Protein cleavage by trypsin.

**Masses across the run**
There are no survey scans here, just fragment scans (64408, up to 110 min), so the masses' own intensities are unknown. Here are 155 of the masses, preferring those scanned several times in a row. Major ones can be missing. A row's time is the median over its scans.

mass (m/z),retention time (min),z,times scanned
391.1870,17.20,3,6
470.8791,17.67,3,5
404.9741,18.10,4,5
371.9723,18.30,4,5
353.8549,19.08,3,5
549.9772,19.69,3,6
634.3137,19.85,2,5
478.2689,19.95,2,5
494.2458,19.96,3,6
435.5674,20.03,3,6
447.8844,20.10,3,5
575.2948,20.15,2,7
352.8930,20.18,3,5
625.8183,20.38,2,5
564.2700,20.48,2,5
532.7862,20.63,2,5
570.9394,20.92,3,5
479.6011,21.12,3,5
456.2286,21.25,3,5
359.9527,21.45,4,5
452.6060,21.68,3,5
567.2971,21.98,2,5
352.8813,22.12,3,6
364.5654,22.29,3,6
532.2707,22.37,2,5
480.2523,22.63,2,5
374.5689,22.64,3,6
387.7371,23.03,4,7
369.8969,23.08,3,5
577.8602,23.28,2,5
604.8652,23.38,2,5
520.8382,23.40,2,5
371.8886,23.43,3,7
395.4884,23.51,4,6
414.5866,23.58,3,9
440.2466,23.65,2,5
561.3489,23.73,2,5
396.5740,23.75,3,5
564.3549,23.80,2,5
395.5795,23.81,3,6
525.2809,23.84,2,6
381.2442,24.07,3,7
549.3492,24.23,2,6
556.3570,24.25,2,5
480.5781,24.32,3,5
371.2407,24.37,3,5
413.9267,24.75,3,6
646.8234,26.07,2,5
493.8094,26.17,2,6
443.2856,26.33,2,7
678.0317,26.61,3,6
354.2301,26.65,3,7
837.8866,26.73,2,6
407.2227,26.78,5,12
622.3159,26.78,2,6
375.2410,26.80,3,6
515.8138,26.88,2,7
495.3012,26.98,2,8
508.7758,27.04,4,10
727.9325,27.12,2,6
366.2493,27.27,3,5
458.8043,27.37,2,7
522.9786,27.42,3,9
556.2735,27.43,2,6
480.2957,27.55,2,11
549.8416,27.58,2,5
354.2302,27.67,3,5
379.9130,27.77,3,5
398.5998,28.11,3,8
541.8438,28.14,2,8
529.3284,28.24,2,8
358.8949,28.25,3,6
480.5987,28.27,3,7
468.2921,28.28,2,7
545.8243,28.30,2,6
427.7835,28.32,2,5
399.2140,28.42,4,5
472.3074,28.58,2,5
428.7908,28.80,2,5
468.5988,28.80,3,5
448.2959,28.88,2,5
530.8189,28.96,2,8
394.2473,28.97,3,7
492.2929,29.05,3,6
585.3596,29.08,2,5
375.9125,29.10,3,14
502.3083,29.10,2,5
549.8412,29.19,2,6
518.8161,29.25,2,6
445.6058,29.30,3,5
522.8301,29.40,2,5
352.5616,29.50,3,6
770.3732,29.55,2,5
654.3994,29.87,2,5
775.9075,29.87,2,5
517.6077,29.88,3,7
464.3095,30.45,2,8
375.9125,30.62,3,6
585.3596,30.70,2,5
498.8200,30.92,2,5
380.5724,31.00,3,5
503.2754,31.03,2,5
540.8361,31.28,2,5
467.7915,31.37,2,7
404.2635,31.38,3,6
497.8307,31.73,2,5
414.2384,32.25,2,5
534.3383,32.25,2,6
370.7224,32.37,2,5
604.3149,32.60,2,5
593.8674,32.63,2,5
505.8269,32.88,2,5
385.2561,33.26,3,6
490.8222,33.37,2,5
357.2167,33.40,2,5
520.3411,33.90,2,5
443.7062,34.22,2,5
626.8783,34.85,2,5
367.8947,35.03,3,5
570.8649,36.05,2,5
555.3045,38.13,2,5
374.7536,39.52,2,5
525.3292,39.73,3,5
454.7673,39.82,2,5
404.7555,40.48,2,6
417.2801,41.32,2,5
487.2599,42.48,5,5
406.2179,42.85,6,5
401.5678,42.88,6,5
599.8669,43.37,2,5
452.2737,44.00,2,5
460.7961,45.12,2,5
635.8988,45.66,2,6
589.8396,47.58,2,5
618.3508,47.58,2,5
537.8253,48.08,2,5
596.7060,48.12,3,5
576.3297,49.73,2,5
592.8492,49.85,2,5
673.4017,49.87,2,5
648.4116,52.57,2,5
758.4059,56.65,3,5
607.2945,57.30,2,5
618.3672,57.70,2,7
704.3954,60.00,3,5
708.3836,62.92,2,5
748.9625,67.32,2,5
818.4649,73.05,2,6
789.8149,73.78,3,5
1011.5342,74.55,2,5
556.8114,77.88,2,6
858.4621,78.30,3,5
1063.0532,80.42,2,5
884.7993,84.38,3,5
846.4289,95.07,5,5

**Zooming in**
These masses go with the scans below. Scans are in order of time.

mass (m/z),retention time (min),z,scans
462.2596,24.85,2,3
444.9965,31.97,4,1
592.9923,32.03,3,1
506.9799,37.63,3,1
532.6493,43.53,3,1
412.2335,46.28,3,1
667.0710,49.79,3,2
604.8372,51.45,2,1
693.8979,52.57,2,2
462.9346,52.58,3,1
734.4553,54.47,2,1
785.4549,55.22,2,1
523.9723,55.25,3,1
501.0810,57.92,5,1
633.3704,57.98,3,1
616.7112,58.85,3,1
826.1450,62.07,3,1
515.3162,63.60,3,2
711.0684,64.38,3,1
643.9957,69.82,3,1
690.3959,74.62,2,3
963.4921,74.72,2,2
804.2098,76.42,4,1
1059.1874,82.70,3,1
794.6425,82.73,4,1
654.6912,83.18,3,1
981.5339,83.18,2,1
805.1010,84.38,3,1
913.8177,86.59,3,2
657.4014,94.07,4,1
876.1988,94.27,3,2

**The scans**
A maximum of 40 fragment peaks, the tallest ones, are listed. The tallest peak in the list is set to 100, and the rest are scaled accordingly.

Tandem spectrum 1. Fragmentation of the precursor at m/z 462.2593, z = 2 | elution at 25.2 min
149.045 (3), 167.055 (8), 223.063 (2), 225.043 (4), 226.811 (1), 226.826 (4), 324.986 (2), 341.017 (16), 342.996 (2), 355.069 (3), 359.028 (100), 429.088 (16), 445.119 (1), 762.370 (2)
Sequence: no confident match

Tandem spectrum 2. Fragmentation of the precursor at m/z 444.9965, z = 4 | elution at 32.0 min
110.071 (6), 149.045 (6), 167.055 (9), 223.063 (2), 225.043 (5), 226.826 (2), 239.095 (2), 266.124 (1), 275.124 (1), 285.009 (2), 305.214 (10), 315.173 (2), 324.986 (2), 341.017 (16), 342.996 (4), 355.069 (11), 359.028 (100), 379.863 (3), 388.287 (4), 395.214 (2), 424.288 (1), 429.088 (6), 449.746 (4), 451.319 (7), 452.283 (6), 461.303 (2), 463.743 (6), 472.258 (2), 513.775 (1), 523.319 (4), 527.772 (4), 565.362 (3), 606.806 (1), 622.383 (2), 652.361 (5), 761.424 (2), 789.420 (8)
Sequence: [TMTpro]-FAEHHQTGNK[TMTpro]
Probability: 0.99
Assigned peaks: 110.071 [imm(H)], 305.214 [tag ion], 395.214 [b4^2], 424.288 [a1], 451.319 [y1], 452.283 [b1], 463.743 [b5^2], 523.319 [b2], 527.772 [b6^2], 565.362 [y2], 606.806 [b8^2], 622.383 [y3], 652.361 [b3], 761.424 [a4], 789.420 [b4]

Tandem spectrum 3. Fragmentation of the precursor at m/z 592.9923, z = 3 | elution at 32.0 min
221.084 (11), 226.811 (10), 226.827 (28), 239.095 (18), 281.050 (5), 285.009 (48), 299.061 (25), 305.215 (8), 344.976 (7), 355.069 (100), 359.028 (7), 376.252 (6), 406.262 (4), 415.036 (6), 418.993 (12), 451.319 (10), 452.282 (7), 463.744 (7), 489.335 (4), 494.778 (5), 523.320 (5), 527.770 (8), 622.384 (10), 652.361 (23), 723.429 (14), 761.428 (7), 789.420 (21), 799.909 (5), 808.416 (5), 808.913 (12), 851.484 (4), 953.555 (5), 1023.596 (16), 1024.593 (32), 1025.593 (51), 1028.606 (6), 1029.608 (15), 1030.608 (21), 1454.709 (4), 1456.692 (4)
The same neutral mass as scan 2, at another charge and at about the same time. The peaks in common include scan 2's b1, b2, b3, b4, b5^2, b6^2, y1 and y3.
Sequence: [TMTpro]-FAEHHQTGNK[TMTpro]
Probability: 0.99
Assigned peaks: 305.215 [tag ion], 451.319 [y1], 452.282 [b1], 463.744 [b5^2], 494.778 [y6^2], 523.320 [b2], 527.770 [b6^2], 622.384 [y3], 652.361 [b3], 723.429 [y4], 761.428 [a4], 789.420 [b4], 851.484 [y5]

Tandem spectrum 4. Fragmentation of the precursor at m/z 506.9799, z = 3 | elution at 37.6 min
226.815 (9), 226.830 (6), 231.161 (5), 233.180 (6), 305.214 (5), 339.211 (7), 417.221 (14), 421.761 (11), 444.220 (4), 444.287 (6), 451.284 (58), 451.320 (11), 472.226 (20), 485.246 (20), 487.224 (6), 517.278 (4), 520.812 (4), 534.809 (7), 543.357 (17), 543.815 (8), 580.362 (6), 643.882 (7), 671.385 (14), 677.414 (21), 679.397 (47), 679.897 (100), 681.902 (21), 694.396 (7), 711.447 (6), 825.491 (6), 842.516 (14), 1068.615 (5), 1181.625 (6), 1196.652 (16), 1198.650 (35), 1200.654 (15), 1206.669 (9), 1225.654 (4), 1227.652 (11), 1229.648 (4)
Sequence: [TMTpro]-RVPANPEK[TMTpro]
Probability: 0.99
Assigned peaks: 231.161 [b1^2], 305.214 [tag ion], 339.211 [y3^2], 421.761 [b5^2], 451.320 [y1], 534.809 [b7^2], 543.357 [b2-NH3], 580.362 [y2], 677.414 [y3], 711.447 [b4-NH3], 825.491 [b5-NH3], 842.516 [b5], 1068.615 [b7]

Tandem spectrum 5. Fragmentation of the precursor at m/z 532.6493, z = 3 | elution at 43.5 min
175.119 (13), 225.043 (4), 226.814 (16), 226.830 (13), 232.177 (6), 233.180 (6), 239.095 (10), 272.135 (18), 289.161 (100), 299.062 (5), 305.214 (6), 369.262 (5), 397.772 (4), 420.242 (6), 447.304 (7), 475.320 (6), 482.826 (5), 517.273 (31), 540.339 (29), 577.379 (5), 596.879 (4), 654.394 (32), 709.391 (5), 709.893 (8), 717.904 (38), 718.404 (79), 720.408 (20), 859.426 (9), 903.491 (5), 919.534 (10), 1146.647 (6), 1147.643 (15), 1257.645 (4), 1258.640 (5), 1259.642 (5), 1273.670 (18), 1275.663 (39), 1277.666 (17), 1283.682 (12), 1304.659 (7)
Sequence: [TMTpro]-K[TMTpro]GVADLDNR
Probability: 0.99
Assigned peaks: 175.119 [y1], 272.135 [y2-NH3], 289.161 [y2], 305.214 [tag ion], 369.262 [b1^2], 397.772 [b2^2], 447.304 [b3^2], 482.826 [b4^2], 517.273 [y4], 540.339 [b5^2], 596.879 [b6^2], 654.394 [b7^2], 859.426 [y8]

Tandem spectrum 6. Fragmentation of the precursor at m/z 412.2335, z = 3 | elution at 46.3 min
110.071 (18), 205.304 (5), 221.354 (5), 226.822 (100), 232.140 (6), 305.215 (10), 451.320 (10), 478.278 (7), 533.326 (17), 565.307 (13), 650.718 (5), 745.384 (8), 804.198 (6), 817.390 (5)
Sequence: [TMTpro]-IDHSFVGR
Probability: 0.99
Assigned peaks: 110.071 [imm(H)], 232.140 [y2], 305.215 [tag ion], 478.278 [y4], 533.326 [b2], 565.307 [y5], 817.390 [y7]

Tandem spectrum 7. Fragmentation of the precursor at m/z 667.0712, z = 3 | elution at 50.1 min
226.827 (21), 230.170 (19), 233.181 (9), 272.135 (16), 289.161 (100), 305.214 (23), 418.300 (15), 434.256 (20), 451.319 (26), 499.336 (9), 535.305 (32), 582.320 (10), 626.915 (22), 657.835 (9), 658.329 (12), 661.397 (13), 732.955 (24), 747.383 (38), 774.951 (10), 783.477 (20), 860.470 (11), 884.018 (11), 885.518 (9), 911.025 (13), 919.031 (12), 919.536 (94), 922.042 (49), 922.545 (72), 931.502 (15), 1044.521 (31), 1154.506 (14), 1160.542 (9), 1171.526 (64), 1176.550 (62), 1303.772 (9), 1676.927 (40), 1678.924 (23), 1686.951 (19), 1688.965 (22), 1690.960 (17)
Sequence: [TMTpro]-ETPDLAANK[TMTpro]K[TMTpro]
Probability: 0.99
Assigned peaks: 305.214 [tag ion], 434.256 [b1], 451.319 [y1], 499.336 [y3^2], 535.305 [b2], 626.915 [y6^2], 661.397 [parent-NH3^3], 732.955 [y8^2], 747.383 [b4], 774.951 [b9^2], 783.477 [y9^2], 860.470 [b5], 931.502 [b6]

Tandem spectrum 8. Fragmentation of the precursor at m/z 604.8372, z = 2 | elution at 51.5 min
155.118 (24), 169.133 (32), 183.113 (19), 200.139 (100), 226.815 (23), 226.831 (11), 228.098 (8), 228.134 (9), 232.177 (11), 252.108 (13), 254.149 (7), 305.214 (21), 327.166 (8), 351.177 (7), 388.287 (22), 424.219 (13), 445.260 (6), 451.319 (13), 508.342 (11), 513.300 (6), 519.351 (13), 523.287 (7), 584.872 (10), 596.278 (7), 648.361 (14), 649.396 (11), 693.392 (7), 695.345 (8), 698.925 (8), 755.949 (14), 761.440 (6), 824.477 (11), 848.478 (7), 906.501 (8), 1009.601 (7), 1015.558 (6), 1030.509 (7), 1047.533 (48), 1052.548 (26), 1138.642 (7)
Sequence: [TMTpro]-GSAQLSWR
Probability: 0.90
Assigned peaks: 305.214 [tag ion], 424.219 [y7^2], 648.361 [b4], 761.440 [b5], 848.478 [b6]

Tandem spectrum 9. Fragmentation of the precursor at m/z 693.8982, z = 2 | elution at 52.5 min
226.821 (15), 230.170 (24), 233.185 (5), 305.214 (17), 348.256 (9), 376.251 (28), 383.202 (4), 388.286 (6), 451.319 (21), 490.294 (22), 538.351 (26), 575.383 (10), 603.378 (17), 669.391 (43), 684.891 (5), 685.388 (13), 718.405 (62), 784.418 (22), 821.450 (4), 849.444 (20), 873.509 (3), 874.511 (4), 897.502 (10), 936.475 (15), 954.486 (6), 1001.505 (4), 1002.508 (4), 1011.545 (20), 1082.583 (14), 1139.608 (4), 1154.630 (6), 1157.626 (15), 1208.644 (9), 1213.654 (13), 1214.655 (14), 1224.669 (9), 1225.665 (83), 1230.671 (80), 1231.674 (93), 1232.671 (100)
Sequence: [TMTpro]-ANLDMSK[TMTpro]
Probability: 0.99
Assigned peaks: 305.214 [tag ion], 348.256 [a1], 376.251 [b1], 451.319 [y1], 490.294 [b2], 538.351 [y2], 575.383 [a3], 603.378 [b3], 669.391 [y3], 684.891 [parent-H2O^2], 685.388 [parent-NH3^2], 718.405 [b4], 784.418 [y4], 821.450 [a5], 849.444 [b5], 897.502 [y5], 936.475 [b6], 1011.545 [y6]

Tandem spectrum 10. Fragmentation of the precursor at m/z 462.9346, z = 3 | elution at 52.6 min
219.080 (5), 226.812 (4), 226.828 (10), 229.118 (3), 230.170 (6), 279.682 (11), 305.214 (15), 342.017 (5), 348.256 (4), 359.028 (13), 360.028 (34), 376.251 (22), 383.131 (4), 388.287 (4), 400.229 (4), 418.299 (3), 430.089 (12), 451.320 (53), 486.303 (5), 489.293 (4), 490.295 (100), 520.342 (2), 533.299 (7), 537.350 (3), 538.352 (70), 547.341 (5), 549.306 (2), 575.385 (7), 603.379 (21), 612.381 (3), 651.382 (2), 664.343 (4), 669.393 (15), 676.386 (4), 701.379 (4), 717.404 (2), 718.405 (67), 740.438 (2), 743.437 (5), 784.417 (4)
The same neutral mass as scan 9, in a different charge state and at about the same time. The peaks in common include scan 9's b1, b2, b3, b4, y1, y2, y3 and y4.
Sequence: [TMTpro]-ANLDMSK[TMTpro]
Probability: 0.99
Assigned peaks: 219.080 [MS internal], 229.118 [LD internal], 305.214 [tag ion], 348.256 [a1], 376.251 [b1], 451.320 [y1], 490.295 [b2], 520.342 [y2-H2O], 538.352 [y2], 575.385 [a3], 603.379 [b3], 651.382 [y3-H2O], 669.393 [y3], 701.379 [b4-NH3], 718.405 [b4], 784.417 [y4]

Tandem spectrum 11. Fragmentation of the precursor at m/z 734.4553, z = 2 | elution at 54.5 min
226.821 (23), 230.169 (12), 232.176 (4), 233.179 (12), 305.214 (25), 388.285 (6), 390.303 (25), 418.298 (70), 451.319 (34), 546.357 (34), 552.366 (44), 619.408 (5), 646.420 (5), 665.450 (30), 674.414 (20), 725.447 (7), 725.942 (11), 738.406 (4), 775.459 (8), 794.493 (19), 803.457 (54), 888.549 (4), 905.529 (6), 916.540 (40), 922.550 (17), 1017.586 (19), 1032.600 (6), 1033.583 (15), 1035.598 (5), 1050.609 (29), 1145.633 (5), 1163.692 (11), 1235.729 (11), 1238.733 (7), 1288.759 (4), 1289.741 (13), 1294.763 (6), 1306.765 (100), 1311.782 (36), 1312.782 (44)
Sequence: [TMTpro]-IQQEITK[TMTpro]
Probability: 0.99
Assigned peaks: 305.214 [tag ion], 390.303 [a1], 418.298 [b1], 451.319 [y1], 546.357 [b2], 552.366 [y2], 646.420 [a3], 665.450 [y3], 674.414 [b3], 725.447 [parent-H2O^2], 725.942 [parent-NH3^2], 775.459 [a4], 794.493 [y4], 803.457 [b4], 888.549 [a5], 905.529 [y5-NH3], 916.540 [b5], 922.550 [y5], 1017.586 [b6], 1032.600 [y6-H2O], 1033.583 [y6-NH3], 1050.609 [y6]

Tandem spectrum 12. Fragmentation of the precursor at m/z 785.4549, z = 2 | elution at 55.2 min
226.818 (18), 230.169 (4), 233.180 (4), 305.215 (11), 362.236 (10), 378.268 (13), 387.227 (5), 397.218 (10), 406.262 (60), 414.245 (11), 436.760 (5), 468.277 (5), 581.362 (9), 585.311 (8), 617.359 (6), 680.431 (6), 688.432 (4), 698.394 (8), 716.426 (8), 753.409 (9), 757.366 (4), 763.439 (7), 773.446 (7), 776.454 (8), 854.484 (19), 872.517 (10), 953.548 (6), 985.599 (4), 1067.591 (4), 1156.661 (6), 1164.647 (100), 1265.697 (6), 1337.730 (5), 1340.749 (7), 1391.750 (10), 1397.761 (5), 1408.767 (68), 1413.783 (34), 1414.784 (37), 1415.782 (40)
Sequence: [TMTpro]-TPNVGVIGNPAAR
Probability: 0.99
Assigned peaks: 305.215 [tag ion], 378.268 [a1], 397.218 [y4-NH3], 406.262 [b1], 414.245 [y4], 585.311 [y6], 617.359 [b3], 688.432 [a4], 698.394 [y7], 716.426 [b4], 773.446 [b5], 776.454 [parent-H2O^2], 854.484 [y9], 872.517 [b6], 953.548 [y10], 985.599 [b7], 1067.591 [y11], 1156.661 [b9], 1164.647 [y12]

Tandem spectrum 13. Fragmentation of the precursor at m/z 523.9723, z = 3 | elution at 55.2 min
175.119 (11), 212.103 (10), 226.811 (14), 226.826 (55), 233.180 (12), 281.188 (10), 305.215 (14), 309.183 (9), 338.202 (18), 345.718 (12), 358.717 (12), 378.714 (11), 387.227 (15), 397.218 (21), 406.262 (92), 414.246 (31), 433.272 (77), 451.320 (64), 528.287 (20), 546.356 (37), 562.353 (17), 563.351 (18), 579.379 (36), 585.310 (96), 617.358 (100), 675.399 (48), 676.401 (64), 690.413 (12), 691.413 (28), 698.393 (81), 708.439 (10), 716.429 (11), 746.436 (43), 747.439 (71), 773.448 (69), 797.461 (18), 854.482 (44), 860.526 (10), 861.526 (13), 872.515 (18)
Same neutral mass as scan 12, in a different charge state and at about the same time. The peaks in common include that scan's b3, b4, b5, b6, y4, y6, y7 and y9.
Sequence: [TMTpro]-TPNVGVIGNPAAR
Probability: 0.99
Assigned peaks: 175.119 [y1], 212.103 [PN internal], 305.215 [tag ion], 397.218 [y4-NH3], 406.262 [b1], 414.246 [y4], 528.287 [y5], 585.310 [y6], 617.358 [b3], 698.393 [y7], 716.429 [b4], 773.448 [b5], 797.461 [y8], 854.482 [y9], 872.515 [b6]

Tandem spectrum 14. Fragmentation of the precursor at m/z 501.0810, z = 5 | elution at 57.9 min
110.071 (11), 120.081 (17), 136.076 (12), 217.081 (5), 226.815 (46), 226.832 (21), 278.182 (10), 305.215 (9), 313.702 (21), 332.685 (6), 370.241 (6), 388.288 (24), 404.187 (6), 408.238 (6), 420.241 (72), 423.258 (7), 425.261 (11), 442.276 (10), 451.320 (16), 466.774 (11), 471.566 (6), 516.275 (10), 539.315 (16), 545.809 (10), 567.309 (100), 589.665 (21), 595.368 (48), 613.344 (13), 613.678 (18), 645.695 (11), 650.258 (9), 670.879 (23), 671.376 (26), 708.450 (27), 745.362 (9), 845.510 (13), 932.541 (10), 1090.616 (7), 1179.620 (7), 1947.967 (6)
Sequence: [TMTpro]-DFPADEK[TMTpro]GTSHLGLHLR
Probability: 0.99
Assigned peaks: 110.071 [imm(H)], 120.081 [imm(F)], 305.215 [tag ion], 408.238 [y3-NH3], 420.241 [b1], 423.258 [y7^2], 425.261 [y3], 466.774 [y8^2], 539.315 [a2], 545.809 [y10^2], 567.309 [b2], 589.665 [y13^3], 595.368 [y5], 613.344 [y14^3], 613.678 [y14^3 M+1], 645.695 [y15^3], 708.450 [y6], 845.510 [y7], 932.541 [y8], 1090.616 [y10]

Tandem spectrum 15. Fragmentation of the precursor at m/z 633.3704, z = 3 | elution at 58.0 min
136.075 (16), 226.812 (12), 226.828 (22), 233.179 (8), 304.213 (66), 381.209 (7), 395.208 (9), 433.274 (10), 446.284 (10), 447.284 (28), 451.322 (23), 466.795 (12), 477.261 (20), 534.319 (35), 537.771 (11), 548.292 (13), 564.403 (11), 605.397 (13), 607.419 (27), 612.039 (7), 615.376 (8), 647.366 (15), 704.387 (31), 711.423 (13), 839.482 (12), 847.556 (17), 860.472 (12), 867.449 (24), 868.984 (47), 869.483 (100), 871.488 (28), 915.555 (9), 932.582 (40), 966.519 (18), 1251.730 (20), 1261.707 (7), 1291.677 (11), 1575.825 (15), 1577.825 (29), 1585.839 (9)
Sequence: [TMTpro]-GDAVGYVPLDK[TMTpro]R
Probability: 0.99
Assigned peaks: 136.075 [imm(Y)], 304.213 [y2^2], 466.795 [y5^2], 477.261 [b2], 607.419 [y2], 647.366 [b4], 704.387 [b5], 711.423 [y10^2], 867.449 [b6], 915.555 [y5-NH3], 932.582 [y5], 966.519 [b7], 1251.730 [y8], 1291.677 [b10]

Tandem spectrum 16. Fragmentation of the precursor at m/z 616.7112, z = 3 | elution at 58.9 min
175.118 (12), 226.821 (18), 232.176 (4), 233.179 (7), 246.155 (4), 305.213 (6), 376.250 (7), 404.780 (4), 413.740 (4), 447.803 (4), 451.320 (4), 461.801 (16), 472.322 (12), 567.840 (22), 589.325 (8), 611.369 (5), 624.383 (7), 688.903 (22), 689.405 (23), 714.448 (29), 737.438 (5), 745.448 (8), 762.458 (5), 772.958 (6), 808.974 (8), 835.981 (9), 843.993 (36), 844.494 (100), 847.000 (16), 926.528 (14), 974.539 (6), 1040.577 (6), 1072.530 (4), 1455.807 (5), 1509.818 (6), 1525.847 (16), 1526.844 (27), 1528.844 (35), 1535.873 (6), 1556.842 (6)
Sequence: [TMTpro]-AK[TMTpro]NPDIEIIAR
Probability: 0.99
Assigned peaks: 175.118 [y1], 246.155 [y2], 305.213 [tag ion], 376.250 [b1], 404.780 [b2^2], 461.801 [b3^2], 472.322 [y4], 567.840 [b5^2], 624.383 [b6^2], 688.903 [b7^2], 689.405 [b7^2 M+1], 714.448 [y6], 745.448 [b8^2], 926.528 [y8], 1040.577 [y9]

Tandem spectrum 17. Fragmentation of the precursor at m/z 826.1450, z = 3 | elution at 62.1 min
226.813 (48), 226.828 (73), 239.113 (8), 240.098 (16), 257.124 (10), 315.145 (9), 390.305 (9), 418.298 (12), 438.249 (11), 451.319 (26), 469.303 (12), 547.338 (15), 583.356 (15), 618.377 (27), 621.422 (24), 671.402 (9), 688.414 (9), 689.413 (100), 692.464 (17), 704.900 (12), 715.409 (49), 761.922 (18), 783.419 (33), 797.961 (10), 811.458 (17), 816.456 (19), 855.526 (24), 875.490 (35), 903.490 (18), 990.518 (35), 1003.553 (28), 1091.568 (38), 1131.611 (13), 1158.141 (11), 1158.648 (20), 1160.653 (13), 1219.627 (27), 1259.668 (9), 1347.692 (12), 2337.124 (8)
Sequence: [TMTpro]-K[TMTpro]AEIN[Deamidated]ENGGVYAGLK[TMTpro]
Probability: 0.85
Alternative assignments: [TMTpro]-K[TMTpro]AEINEN[Deamidated]GGVYAGLK[TMTpro] (0.15)
The peaks do not settle the modification site.
Assigned peaks (first sequence): 451.319 [y1], 469.303 [b3^2], 583.356 [b5^2], 621.422 [y3], 692.464 [y4], 704.900 [b7^2], 761.922 [b9^2], 811.458 [b10^2], 855.526 [y5]

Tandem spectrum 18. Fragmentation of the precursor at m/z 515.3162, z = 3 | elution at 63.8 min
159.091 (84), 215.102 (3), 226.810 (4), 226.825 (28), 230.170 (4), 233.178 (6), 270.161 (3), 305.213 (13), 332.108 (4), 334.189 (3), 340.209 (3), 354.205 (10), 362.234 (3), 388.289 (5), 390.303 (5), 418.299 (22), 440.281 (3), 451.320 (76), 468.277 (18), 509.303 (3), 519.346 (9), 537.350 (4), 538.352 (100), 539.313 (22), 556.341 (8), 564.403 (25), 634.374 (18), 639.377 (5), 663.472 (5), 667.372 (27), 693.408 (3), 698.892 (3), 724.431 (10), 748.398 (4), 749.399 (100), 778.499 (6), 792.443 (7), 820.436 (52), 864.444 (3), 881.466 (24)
Sequence: [TMTpro]-YAQVDVIK[TMTpro]
Probability: 0.99
Assigned peaks: 305.213 [tag ion], 440.281 [a1], 451.320 [y1], 468.277 [b1], 539.313 [b2], 564.403 [y2], 639.377 [a3], 663.472 [y3], 667.372 [b3], 778.499 [y4], 864.444 [b5-NH3], 881.466 [b5]

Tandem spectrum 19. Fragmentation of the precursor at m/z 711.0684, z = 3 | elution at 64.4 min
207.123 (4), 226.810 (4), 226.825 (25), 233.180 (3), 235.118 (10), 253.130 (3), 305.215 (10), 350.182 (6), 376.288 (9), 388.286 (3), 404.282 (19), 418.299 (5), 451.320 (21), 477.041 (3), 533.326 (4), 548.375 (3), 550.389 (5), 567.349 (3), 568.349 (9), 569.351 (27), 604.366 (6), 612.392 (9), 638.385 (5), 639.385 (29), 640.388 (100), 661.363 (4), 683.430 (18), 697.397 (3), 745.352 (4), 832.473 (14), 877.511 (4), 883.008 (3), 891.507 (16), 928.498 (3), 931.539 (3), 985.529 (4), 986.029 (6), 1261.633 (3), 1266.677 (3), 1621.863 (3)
Sequence: [TMTpro]-IDAIDVTSK[TMTpro]TEPHP
Probability: 0.90
Assigned peaks: 235.118 [y2-H2O], 253.130 [y2], 305.215 [tag ion], 350.182 [y3], 418.299 [b1], 533.326 [b2], 604.366 [b3], 832.473 [b5], 891.507 [b11^2], 931.539 [b6]

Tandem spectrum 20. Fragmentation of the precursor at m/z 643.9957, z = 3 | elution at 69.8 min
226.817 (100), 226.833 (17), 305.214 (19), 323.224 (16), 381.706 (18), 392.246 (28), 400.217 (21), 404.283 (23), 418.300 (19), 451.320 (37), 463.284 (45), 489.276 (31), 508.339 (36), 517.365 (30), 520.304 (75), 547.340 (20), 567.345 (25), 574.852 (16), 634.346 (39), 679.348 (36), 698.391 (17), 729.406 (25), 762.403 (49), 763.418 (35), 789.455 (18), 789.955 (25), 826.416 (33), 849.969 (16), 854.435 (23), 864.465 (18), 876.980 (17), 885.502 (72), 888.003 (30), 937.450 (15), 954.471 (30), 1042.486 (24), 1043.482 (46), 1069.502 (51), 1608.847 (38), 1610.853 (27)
Sequence: [TMTpro]-SAGNQVDQFW[Trp->Kynurenin]SNIR
Probability: 0.90
Assigned peaks: 305.214 [tag ion], 392.246 [b1], 463.284 [b2], 489.276 [y4], 520.304 [b3], 634.346 [b4], 679.348 [y5], 762.403 [b5], 826.416 [y6], 937.450 [y7-NH3], 954.471 [y7], 1069.502 [y8]

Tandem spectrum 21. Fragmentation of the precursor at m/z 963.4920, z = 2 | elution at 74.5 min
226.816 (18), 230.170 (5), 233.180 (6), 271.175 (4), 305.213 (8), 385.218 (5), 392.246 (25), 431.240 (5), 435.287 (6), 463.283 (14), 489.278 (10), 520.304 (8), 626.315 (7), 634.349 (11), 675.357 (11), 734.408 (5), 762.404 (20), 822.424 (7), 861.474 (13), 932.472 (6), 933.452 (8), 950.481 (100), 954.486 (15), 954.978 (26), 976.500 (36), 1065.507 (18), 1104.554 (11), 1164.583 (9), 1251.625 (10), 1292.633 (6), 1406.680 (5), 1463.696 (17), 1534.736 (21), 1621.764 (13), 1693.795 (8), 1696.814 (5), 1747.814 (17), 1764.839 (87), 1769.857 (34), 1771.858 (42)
Compared with scan 20, this peptide measures about 4.00 Da lighter. Shared peaks include that scan's b1, b2, b3, b4, b5 and y4. Shifted by that mass: that scan's y5 to 675.357, y6 to 822.424, y7 to 950.481, y8 to 1065.507.
Sequence: [TMTpro]-SAGNQVDQFWSNIR
Probability: 0.99
Assigned peaks: 271.175 [y2-NH3], 305.213 [tag ion], 385.218 [y3-NH3], 392.246 [b1], 435.287 [a2], 463.283 [b2], 489.278 [y4], 520.304 [b3], 634.349 [b4], 675.357 [y5], 734.408 [a5], 762.404 [b5], 822.424 [y6], 861.474 [b6], 932.472 [y7-H2O], 933.452 [y7-NH3], 950.481 [y7], 954.486 [parent-H2O^2], 954.978 [parent-NH3^2], 976.500 [b7], 1065.507 [y8], 1104.554 [b8], 1164.583 [y9], 1251.625 [b9], 1292.633 [y10], 1406.680 [y11], 1463.696 [y12], 1534.736 [y13], 1621.764 [b12-NH3]

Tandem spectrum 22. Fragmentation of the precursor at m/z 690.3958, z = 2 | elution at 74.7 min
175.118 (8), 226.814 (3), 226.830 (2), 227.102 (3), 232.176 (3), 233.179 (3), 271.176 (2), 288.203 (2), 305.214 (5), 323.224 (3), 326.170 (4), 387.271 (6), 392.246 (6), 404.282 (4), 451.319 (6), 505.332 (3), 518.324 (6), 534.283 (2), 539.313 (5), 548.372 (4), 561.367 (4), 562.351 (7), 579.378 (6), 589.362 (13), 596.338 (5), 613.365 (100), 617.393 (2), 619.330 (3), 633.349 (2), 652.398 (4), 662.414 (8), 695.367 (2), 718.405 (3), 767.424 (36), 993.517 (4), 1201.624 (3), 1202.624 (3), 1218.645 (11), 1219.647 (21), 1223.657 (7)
Sequence: [TMTpro]-SFIDPEVLR
Probability: 0.99
Assigned peaks: 175.118 [y1], 227.102 [PE internal], 271.176 [y2-NH3], 288.203 [y2], 305.214 [tag ion], 326.170 [IDP internal], 387.271 [y3], 392.246 [b1], 539.313 [b2], 596.338 [y5-NH3], 613.365 [y5], 652.398 [b3], 767.424 [b4], 993.517 [b6]

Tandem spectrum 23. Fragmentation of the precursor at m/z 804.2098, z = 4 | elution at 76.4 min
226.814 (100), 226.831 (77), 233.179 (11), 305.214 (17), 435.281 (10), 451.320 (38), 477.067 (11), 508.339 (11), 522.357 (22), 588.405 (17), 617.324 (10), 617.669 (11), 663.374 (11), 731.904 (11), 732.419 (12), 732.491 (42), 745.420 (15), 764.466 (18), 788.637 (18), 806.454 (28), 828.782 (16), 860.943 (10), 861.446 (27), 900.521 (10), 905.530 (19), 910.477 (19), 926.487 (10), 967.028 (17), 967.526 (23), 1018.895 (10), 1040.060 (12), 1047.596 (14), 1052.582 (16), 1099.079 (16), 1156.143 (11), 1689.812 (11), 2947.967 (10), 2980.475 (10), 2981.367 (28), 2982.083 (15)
Sequence: [TMTpro]-TK[TMTpro]TGYSTDEEVLLGLEHPIAK[TMTpro]
Probability: 0.90
Assigned peaks: 305.214 [tag ion], 435.281 [y5^2], 451.320 [y1], 522.357 [y2], 731.904 [b8^2], 732.491 [y4], 860.943 [b10^2], 910.477 [b11^2], 967.028 [b12^2], 967.526 [b12^2 M+1]

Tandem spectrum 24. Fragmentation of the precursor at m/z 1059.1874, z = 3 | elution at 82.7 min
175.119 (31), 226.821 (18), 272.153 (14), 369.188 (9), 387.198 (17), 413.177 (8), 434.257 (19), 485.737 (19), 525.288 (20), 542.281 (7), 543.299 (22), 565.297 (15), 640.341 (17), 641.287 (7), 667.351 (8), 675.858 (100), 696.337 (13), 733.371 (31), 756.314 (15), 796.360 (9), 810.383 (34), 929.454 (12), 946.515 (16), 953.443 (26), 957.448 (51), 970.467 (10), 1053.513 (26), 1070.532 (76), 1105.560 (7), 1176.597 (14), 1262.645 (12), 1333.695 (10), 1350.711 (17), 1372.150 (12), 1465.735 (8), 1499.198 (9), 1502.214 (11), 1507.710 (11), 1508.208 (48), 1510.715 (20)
Sequence: [TMTpro]-EMMNFLPSNNLDDAPVLPTNDRPDR
Probability: 0.99
Assigned peaks: 175.119 [y1], 272.153 [y4^2], 369.188 [y3-H2O], 387.198 [y3], 413.177 [PSNN internal], 434.257 [b1], 485.737 [y8^2], 525.288 [y4-H2O], 542.281 [y9^2], 543.299 [y4], 565.297 [b2], 640.341 [y11^2], 641.287 [PSNNLD internal], 667.351 [y12-NH3^2], 675.858 [y12^2], 696.337 [b3], 733.371 [y13^2], 810.383 [b4], 929.454 [a5], 953.443 [y8-NH3], 957.448 [b5], 970.467 [y8], 1053.513 [y19^2], 1070.532 [b6], 1262.645 [y11-NH3], 1333.695 [y12-NH3], 1350.711 [y12], 1465.735 [y13]

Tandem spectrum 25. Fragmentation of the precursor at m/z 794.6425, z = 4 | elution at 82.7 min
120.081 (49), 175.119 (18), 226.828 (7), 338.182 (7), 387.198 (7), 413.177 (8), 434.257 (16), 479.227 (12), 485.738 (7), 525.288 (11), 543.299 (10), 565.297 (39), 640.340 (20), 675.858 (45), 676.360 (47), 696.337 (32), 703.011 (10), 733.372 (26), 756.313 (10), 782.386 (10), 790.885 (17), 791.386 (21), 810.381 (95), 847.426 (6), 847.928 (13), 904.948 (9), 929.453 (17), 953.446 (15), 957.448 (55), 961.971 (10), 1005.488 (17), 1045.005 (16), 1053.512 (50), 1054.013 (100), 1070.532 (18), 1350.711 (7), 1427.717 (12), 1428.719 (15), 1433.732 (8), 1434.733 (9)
Same neutral mass as scan 24, in a different charge state and at about the same time. The peaks in common include scan 24's y3, y4, y8^2, y11^2, y12, y12^2, y13^2 and y19^2.
Sequence: [TMTpro]-EMMNFLPSNNLDDAPVLPTNDRPDR
Probability: 0.99
Assigned peaks: 120.081 [imm(F)], 175.119 [y1], 387.198 [y3], 413.177 [PSNN internal], 434.257 [b1], 485.738 [y8^2], 525.288 [y4-H2O], 543.299 [y4], 565.297 [b2], 640.340 [y11^2], 675.858 [y12^2], 676.360 [y12^2 M+1], 696.337 [b3], 733.372 [y13^2], 782.386 [a4], 790.885 [y14^2], 791.386 [y14^2 M+1], 810.381 [b4], 847.426 [y15^2], 929.453 [a5], 953.446 [y8-NH3], 957.448 [b5], 1045.005 [y19-NH3^2], 1053.512 [y19^2], 1054.013 [y19^2 M+1], 1070.532 [b6], 1350.711 [y12]

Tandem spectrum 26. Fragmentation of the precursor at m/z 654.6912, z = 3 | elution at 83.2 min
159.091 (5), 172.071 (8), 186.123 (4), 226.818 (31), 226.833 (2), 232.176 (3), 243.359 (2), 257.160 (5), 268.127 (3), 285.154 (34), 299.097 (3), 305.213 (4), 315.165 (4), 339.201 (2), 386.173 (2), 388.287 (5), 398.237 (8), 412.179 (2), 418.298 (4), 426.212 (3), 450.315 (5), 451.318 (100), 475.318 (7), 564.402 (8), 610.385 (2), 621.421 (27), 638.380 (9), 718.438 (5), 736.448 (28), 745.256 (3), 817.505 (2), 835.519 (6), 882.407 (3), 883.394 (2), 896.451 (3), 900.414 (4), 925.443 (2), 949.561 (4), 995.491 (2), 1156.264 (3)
Sequence: NGLLWDNSLNVDGIK[TMTpro]
Probability: 0.99
Assigned peaks: 159.091 [imm(W)], 172.071 [b2], 257.160 [a3], 268.127 [b3-NH3], 285.154 [b3], 305.213 [tag ion], 315.165 [NSL internal], 398.237 [b4], 451.318 [y1], 564.402 [y2], 621.421 [y3], 718.438 [y4-H2O], 736.448 [y4], 817.505 [y5-H2O], 835.519 [y5], 882.407 [b8-H2O], 883.394 [b8-NH3], 900.414 [b8], 949.561 [y6], 995.491 [b9-H2O]

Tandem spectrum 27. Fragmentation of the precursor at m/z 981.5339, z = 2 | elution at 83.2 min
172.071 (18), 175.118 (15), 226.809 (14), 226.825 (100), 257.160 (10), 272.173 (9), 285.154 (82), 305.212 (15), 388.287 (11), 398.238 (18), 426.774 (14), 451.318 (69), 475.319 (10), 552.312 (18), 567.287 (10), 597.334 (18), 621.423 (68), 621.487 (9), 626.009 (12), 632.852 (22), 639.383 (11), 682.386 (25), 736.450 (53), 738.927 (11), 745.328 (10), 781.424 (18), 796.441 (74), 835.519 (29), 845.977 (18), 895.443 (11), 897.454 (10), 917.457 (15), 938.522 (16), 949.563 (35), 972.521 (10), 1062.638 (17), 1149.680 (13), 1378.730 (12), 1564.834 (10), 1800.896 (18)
The same neutral mass as scan 26, in a different charge state and at about the same time. The peaks in common include scan 26's b2, b3, b4, y1, y3, y4, y5 and y6.
Sequence: NGLLWDNSLNVDGIK[TMTpro]
Probability: 0.99
Assigned peaks: 172.071 [b2], 257.160 [a3], 285.154 [b3], 305.212 [tag ion], 398.238 [b4], 451.318 [y1], 567.287 [b5-NH3], 621.423 [y3], 736.450 [y4], 835.519 [y5], 949.563 [y6], 972.521 [parent-H2O^2], 1062.638 [y7], 1149.680 [y8], 1564.834 [y11]

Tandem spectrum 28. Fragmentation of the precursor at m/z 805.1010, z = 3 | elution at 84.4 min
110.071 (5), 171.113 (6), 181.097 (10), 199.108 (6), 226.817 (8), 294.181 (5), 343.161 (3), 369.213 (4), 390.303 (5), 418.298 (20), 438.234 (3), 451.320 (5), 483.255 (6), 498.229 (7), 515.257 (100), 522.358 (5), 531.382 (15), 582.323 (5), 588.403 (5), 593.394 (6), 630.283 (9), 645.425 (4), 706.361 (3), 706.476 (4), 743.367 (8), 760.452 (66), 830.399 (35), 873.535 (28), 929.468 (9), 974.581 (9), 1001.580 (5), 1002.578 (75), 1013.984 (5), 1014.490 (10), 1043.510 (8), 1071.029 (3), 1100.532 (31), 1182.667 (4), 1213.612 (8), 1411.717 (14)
Sequence: [TMTpro]-ILGGDLEPTLGNVSLDPNER
Probability: 0.99
Assigned peaks: 171.113 [LG internal], 181.097 [PT-H2O internal], 199.108 [PT internal], 343.161 [LGGD internal], 369.213 [PTLG internal], 390.303 [a1], 418.298 [b1], 483.255 [PTLGN internal], 498.229 [y4-NH3], 515.257 [y4], 531.382 [b2], 582.323 [PTLGNV internal], 588.403 [b3], 630.283 [y5], 645.425 [b4], 706.361 [y13^2], 743.367 [y6], 760.452 [b5], 830.399 [y7], 873.535 [b6], 929.468 [y8], 974.581 [a7], 1002.578 [b7], 1043.510 [y9], 1100.532 [y10], 1182.667 [b9-H2O], 1213.612 [y11], 1411.717 [y13]

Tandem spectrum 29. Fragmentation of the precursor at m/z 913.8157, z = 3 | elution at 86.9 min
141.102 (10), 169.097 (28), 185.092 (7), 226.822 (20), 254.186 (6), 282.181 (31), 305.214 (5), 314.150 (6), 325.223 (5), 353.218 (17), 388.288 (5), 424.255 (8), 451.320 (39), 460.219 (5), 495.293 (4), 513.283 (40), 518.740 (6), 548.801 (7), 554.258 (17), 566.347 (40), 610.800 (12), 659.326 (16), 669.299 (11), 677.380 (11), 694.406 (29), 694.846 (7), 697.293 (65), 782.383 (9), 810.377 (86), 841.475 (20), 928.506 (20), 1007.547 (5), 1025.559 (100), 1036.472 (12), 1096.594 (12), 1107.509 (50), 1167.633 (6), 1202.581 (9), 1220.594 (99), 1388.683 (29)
Sequence: none found

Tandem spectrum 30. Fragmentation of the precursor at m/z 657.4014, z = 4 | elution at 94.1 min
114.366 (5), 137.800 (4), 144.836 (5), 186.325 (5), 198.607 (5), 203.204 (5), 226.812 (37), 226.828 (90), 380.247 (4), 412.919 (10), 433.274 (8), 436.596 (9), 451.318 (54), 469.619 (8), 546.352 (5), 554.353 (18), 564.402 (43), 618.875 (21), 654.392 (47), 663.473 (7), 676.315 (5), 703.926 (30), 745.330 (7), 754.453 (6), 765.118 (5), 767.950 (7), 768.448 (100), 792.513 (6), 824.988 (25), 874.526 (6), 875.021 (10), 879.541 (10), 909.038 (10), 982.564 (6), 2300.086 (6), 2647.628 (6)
Sequence: [TMTpro]-QIEK[TMTpro]EAVEIVSEVLK[TMTpro]
Probability: 0.99
Assigned peaks: 433.274 [b1], 451.318 [y1], 546.352 [b2], 554.353 [b4^2], 564.402 [y2], 618.875 [b5^2], 654.392 [b6^2], 663.473 [y3], 703.926 [b7^2], 768.448 [b8^2], 792.513 [y4], 824.988 [b9^2], 874.526 [b10^2], 875.021 [b10^2 M+1], 879.541 [y5], 909.038 [b11-H2O^2], 982.564 [b12^2]

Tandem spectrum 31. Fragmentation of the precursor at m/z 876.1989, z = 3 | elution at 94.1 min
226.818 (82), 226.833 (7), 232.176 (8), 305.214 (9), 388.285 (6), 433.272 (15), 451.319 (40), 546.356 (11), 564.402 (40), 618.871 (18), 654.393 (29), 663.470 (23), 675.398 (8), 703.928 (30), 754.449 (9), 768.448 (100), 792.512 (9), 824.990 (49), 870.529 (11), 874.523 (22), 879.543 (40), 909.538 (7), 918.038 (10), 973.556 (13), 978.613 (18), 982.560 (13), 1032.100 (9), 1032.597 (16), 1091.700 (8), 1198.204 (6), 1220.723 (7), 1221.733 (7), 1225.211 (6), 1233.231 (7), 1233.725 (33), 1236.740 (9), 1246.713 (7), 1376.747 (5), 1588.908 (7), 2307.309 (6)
The same neutral mass as scan 30, at another charge and at about the same time. The peaks in common include that scan's b9^2, b10^2, b12^2, y1, y2, y3, y4 and y5.
Sequence: [TMTpro]-QIEK[TMTpro]EAVEIVSEVLK[TMTpro]
Probability: 0.99
Assigned peaks: 305.214 [tag ion], 433.272 [b1], 451.319 [y1], 546.356 [b2], 564.402 [y2], 618.871 [b5^2], 654.393 [b6^2], 663.470 [y3], 675.398 [b3], 703.928 [b7^2], 768.448 [b8^2], 792.512 [y4], 824.990 [b9^2], 870.529 [parent-NH3^3], 874.523 [b10^2], 879.543 [y5], 918.038 [b11^2], 973.556 [b12-H2O^2], 978.613 [y6], 982.560 [b12^2], 1032.100 [b13^2], 1032.597 [y13-NH3^2], 1091.700 [y7], 1236.740 [b5]

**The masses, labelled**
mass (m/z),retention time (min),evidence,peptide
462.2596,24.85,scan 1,unlabelled
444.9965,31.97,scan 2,[TMTpro]-FAEHHQTGNK[TMTpro]
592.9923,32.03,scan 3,[TMTpro]-FAEHHQTGNK[TMTpro]
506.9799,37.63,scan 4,[TMTpro]-RVPANPEK[TMTpro]
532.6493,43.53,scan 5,[TMTpro]-K[TMTpro]GVADLDNR
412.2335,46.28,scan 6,[TMTpro]-IDHSFVGR
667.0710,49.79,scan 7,[TMTpro]-ETPDLAANK[TMTpro]K[TMTpro]
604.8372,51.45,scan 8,[TMTpro]-GSAQLSWR
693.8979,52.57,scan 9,[TMTpro]-ANLDMSK[TMTpro]
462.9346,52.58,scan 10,[TMTpro]-ANLDMSK[TMTpro]
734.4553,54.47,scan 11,[TMTpro]-IQQEITK[TMTpro]
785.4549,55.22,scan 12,[TMTpro]-TPNVGVIGNPAAR
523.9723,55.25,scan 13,[TMTpro]-TPNVGVIGNPAAR
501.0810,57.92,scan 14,[TMTpro]-DFPADEK[TMTpro]GTSHLGLHLR
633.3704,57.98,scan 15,[TMTpro]-GDAVGYVPLDK[TMTpro]R
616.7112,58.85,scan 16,[TMTpro]-AK[TMTpro]NPDIEIIAR
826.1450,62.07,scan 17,[TMTpro]-K[TMTpro]AEIN[Deamidated]ENGGVYAGLK[TMTpro] (site uncertain)
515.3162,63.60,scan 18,[TMTpro]-YAQVDVIK[TMTpro]
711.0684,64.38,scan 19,[TMTpro]-IDAIDVTSK[TMTpro]TEPHP
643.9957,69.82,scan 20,[TMTpro]-SAGNQVDQFW[Trp->Kynurenin]SNIR
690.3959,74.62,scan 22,[TMTpro]-SFIDPEVLR
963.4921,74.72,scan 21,[TMTpro]-SAGNQVDQFWSNIR
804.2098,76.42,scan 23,[TMTpro]-TK[TMTpro]TGYSTDEEVLLGLEHPIAK[TMTpro]
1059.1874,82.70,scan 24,[TMTpro]-EMMNFLPSNNLDDAPVLPTNDRPDR
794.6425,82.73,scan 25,[TMTpro]-EMMNFLPSNNLDDAPVLPTNDRPDR
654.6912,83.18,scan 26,NGLLWDNSLNVDGIK[TMTpro]
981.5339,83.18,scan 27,NGLLWDNSLNVDGIK[TMTpro]
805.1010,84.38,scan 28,[TMTpro]-ILGGDLEPTLGNVSLDPNER
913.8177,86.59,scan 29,unlabelled
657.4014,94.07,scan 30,[TMTpro]-QIEK[TMTpro]EAVEIVSEVLK[TMTpro]
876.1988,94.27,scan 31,[TMTpro]-QIEK[TMTpro]EAVEIVSEVLK[TMTpro]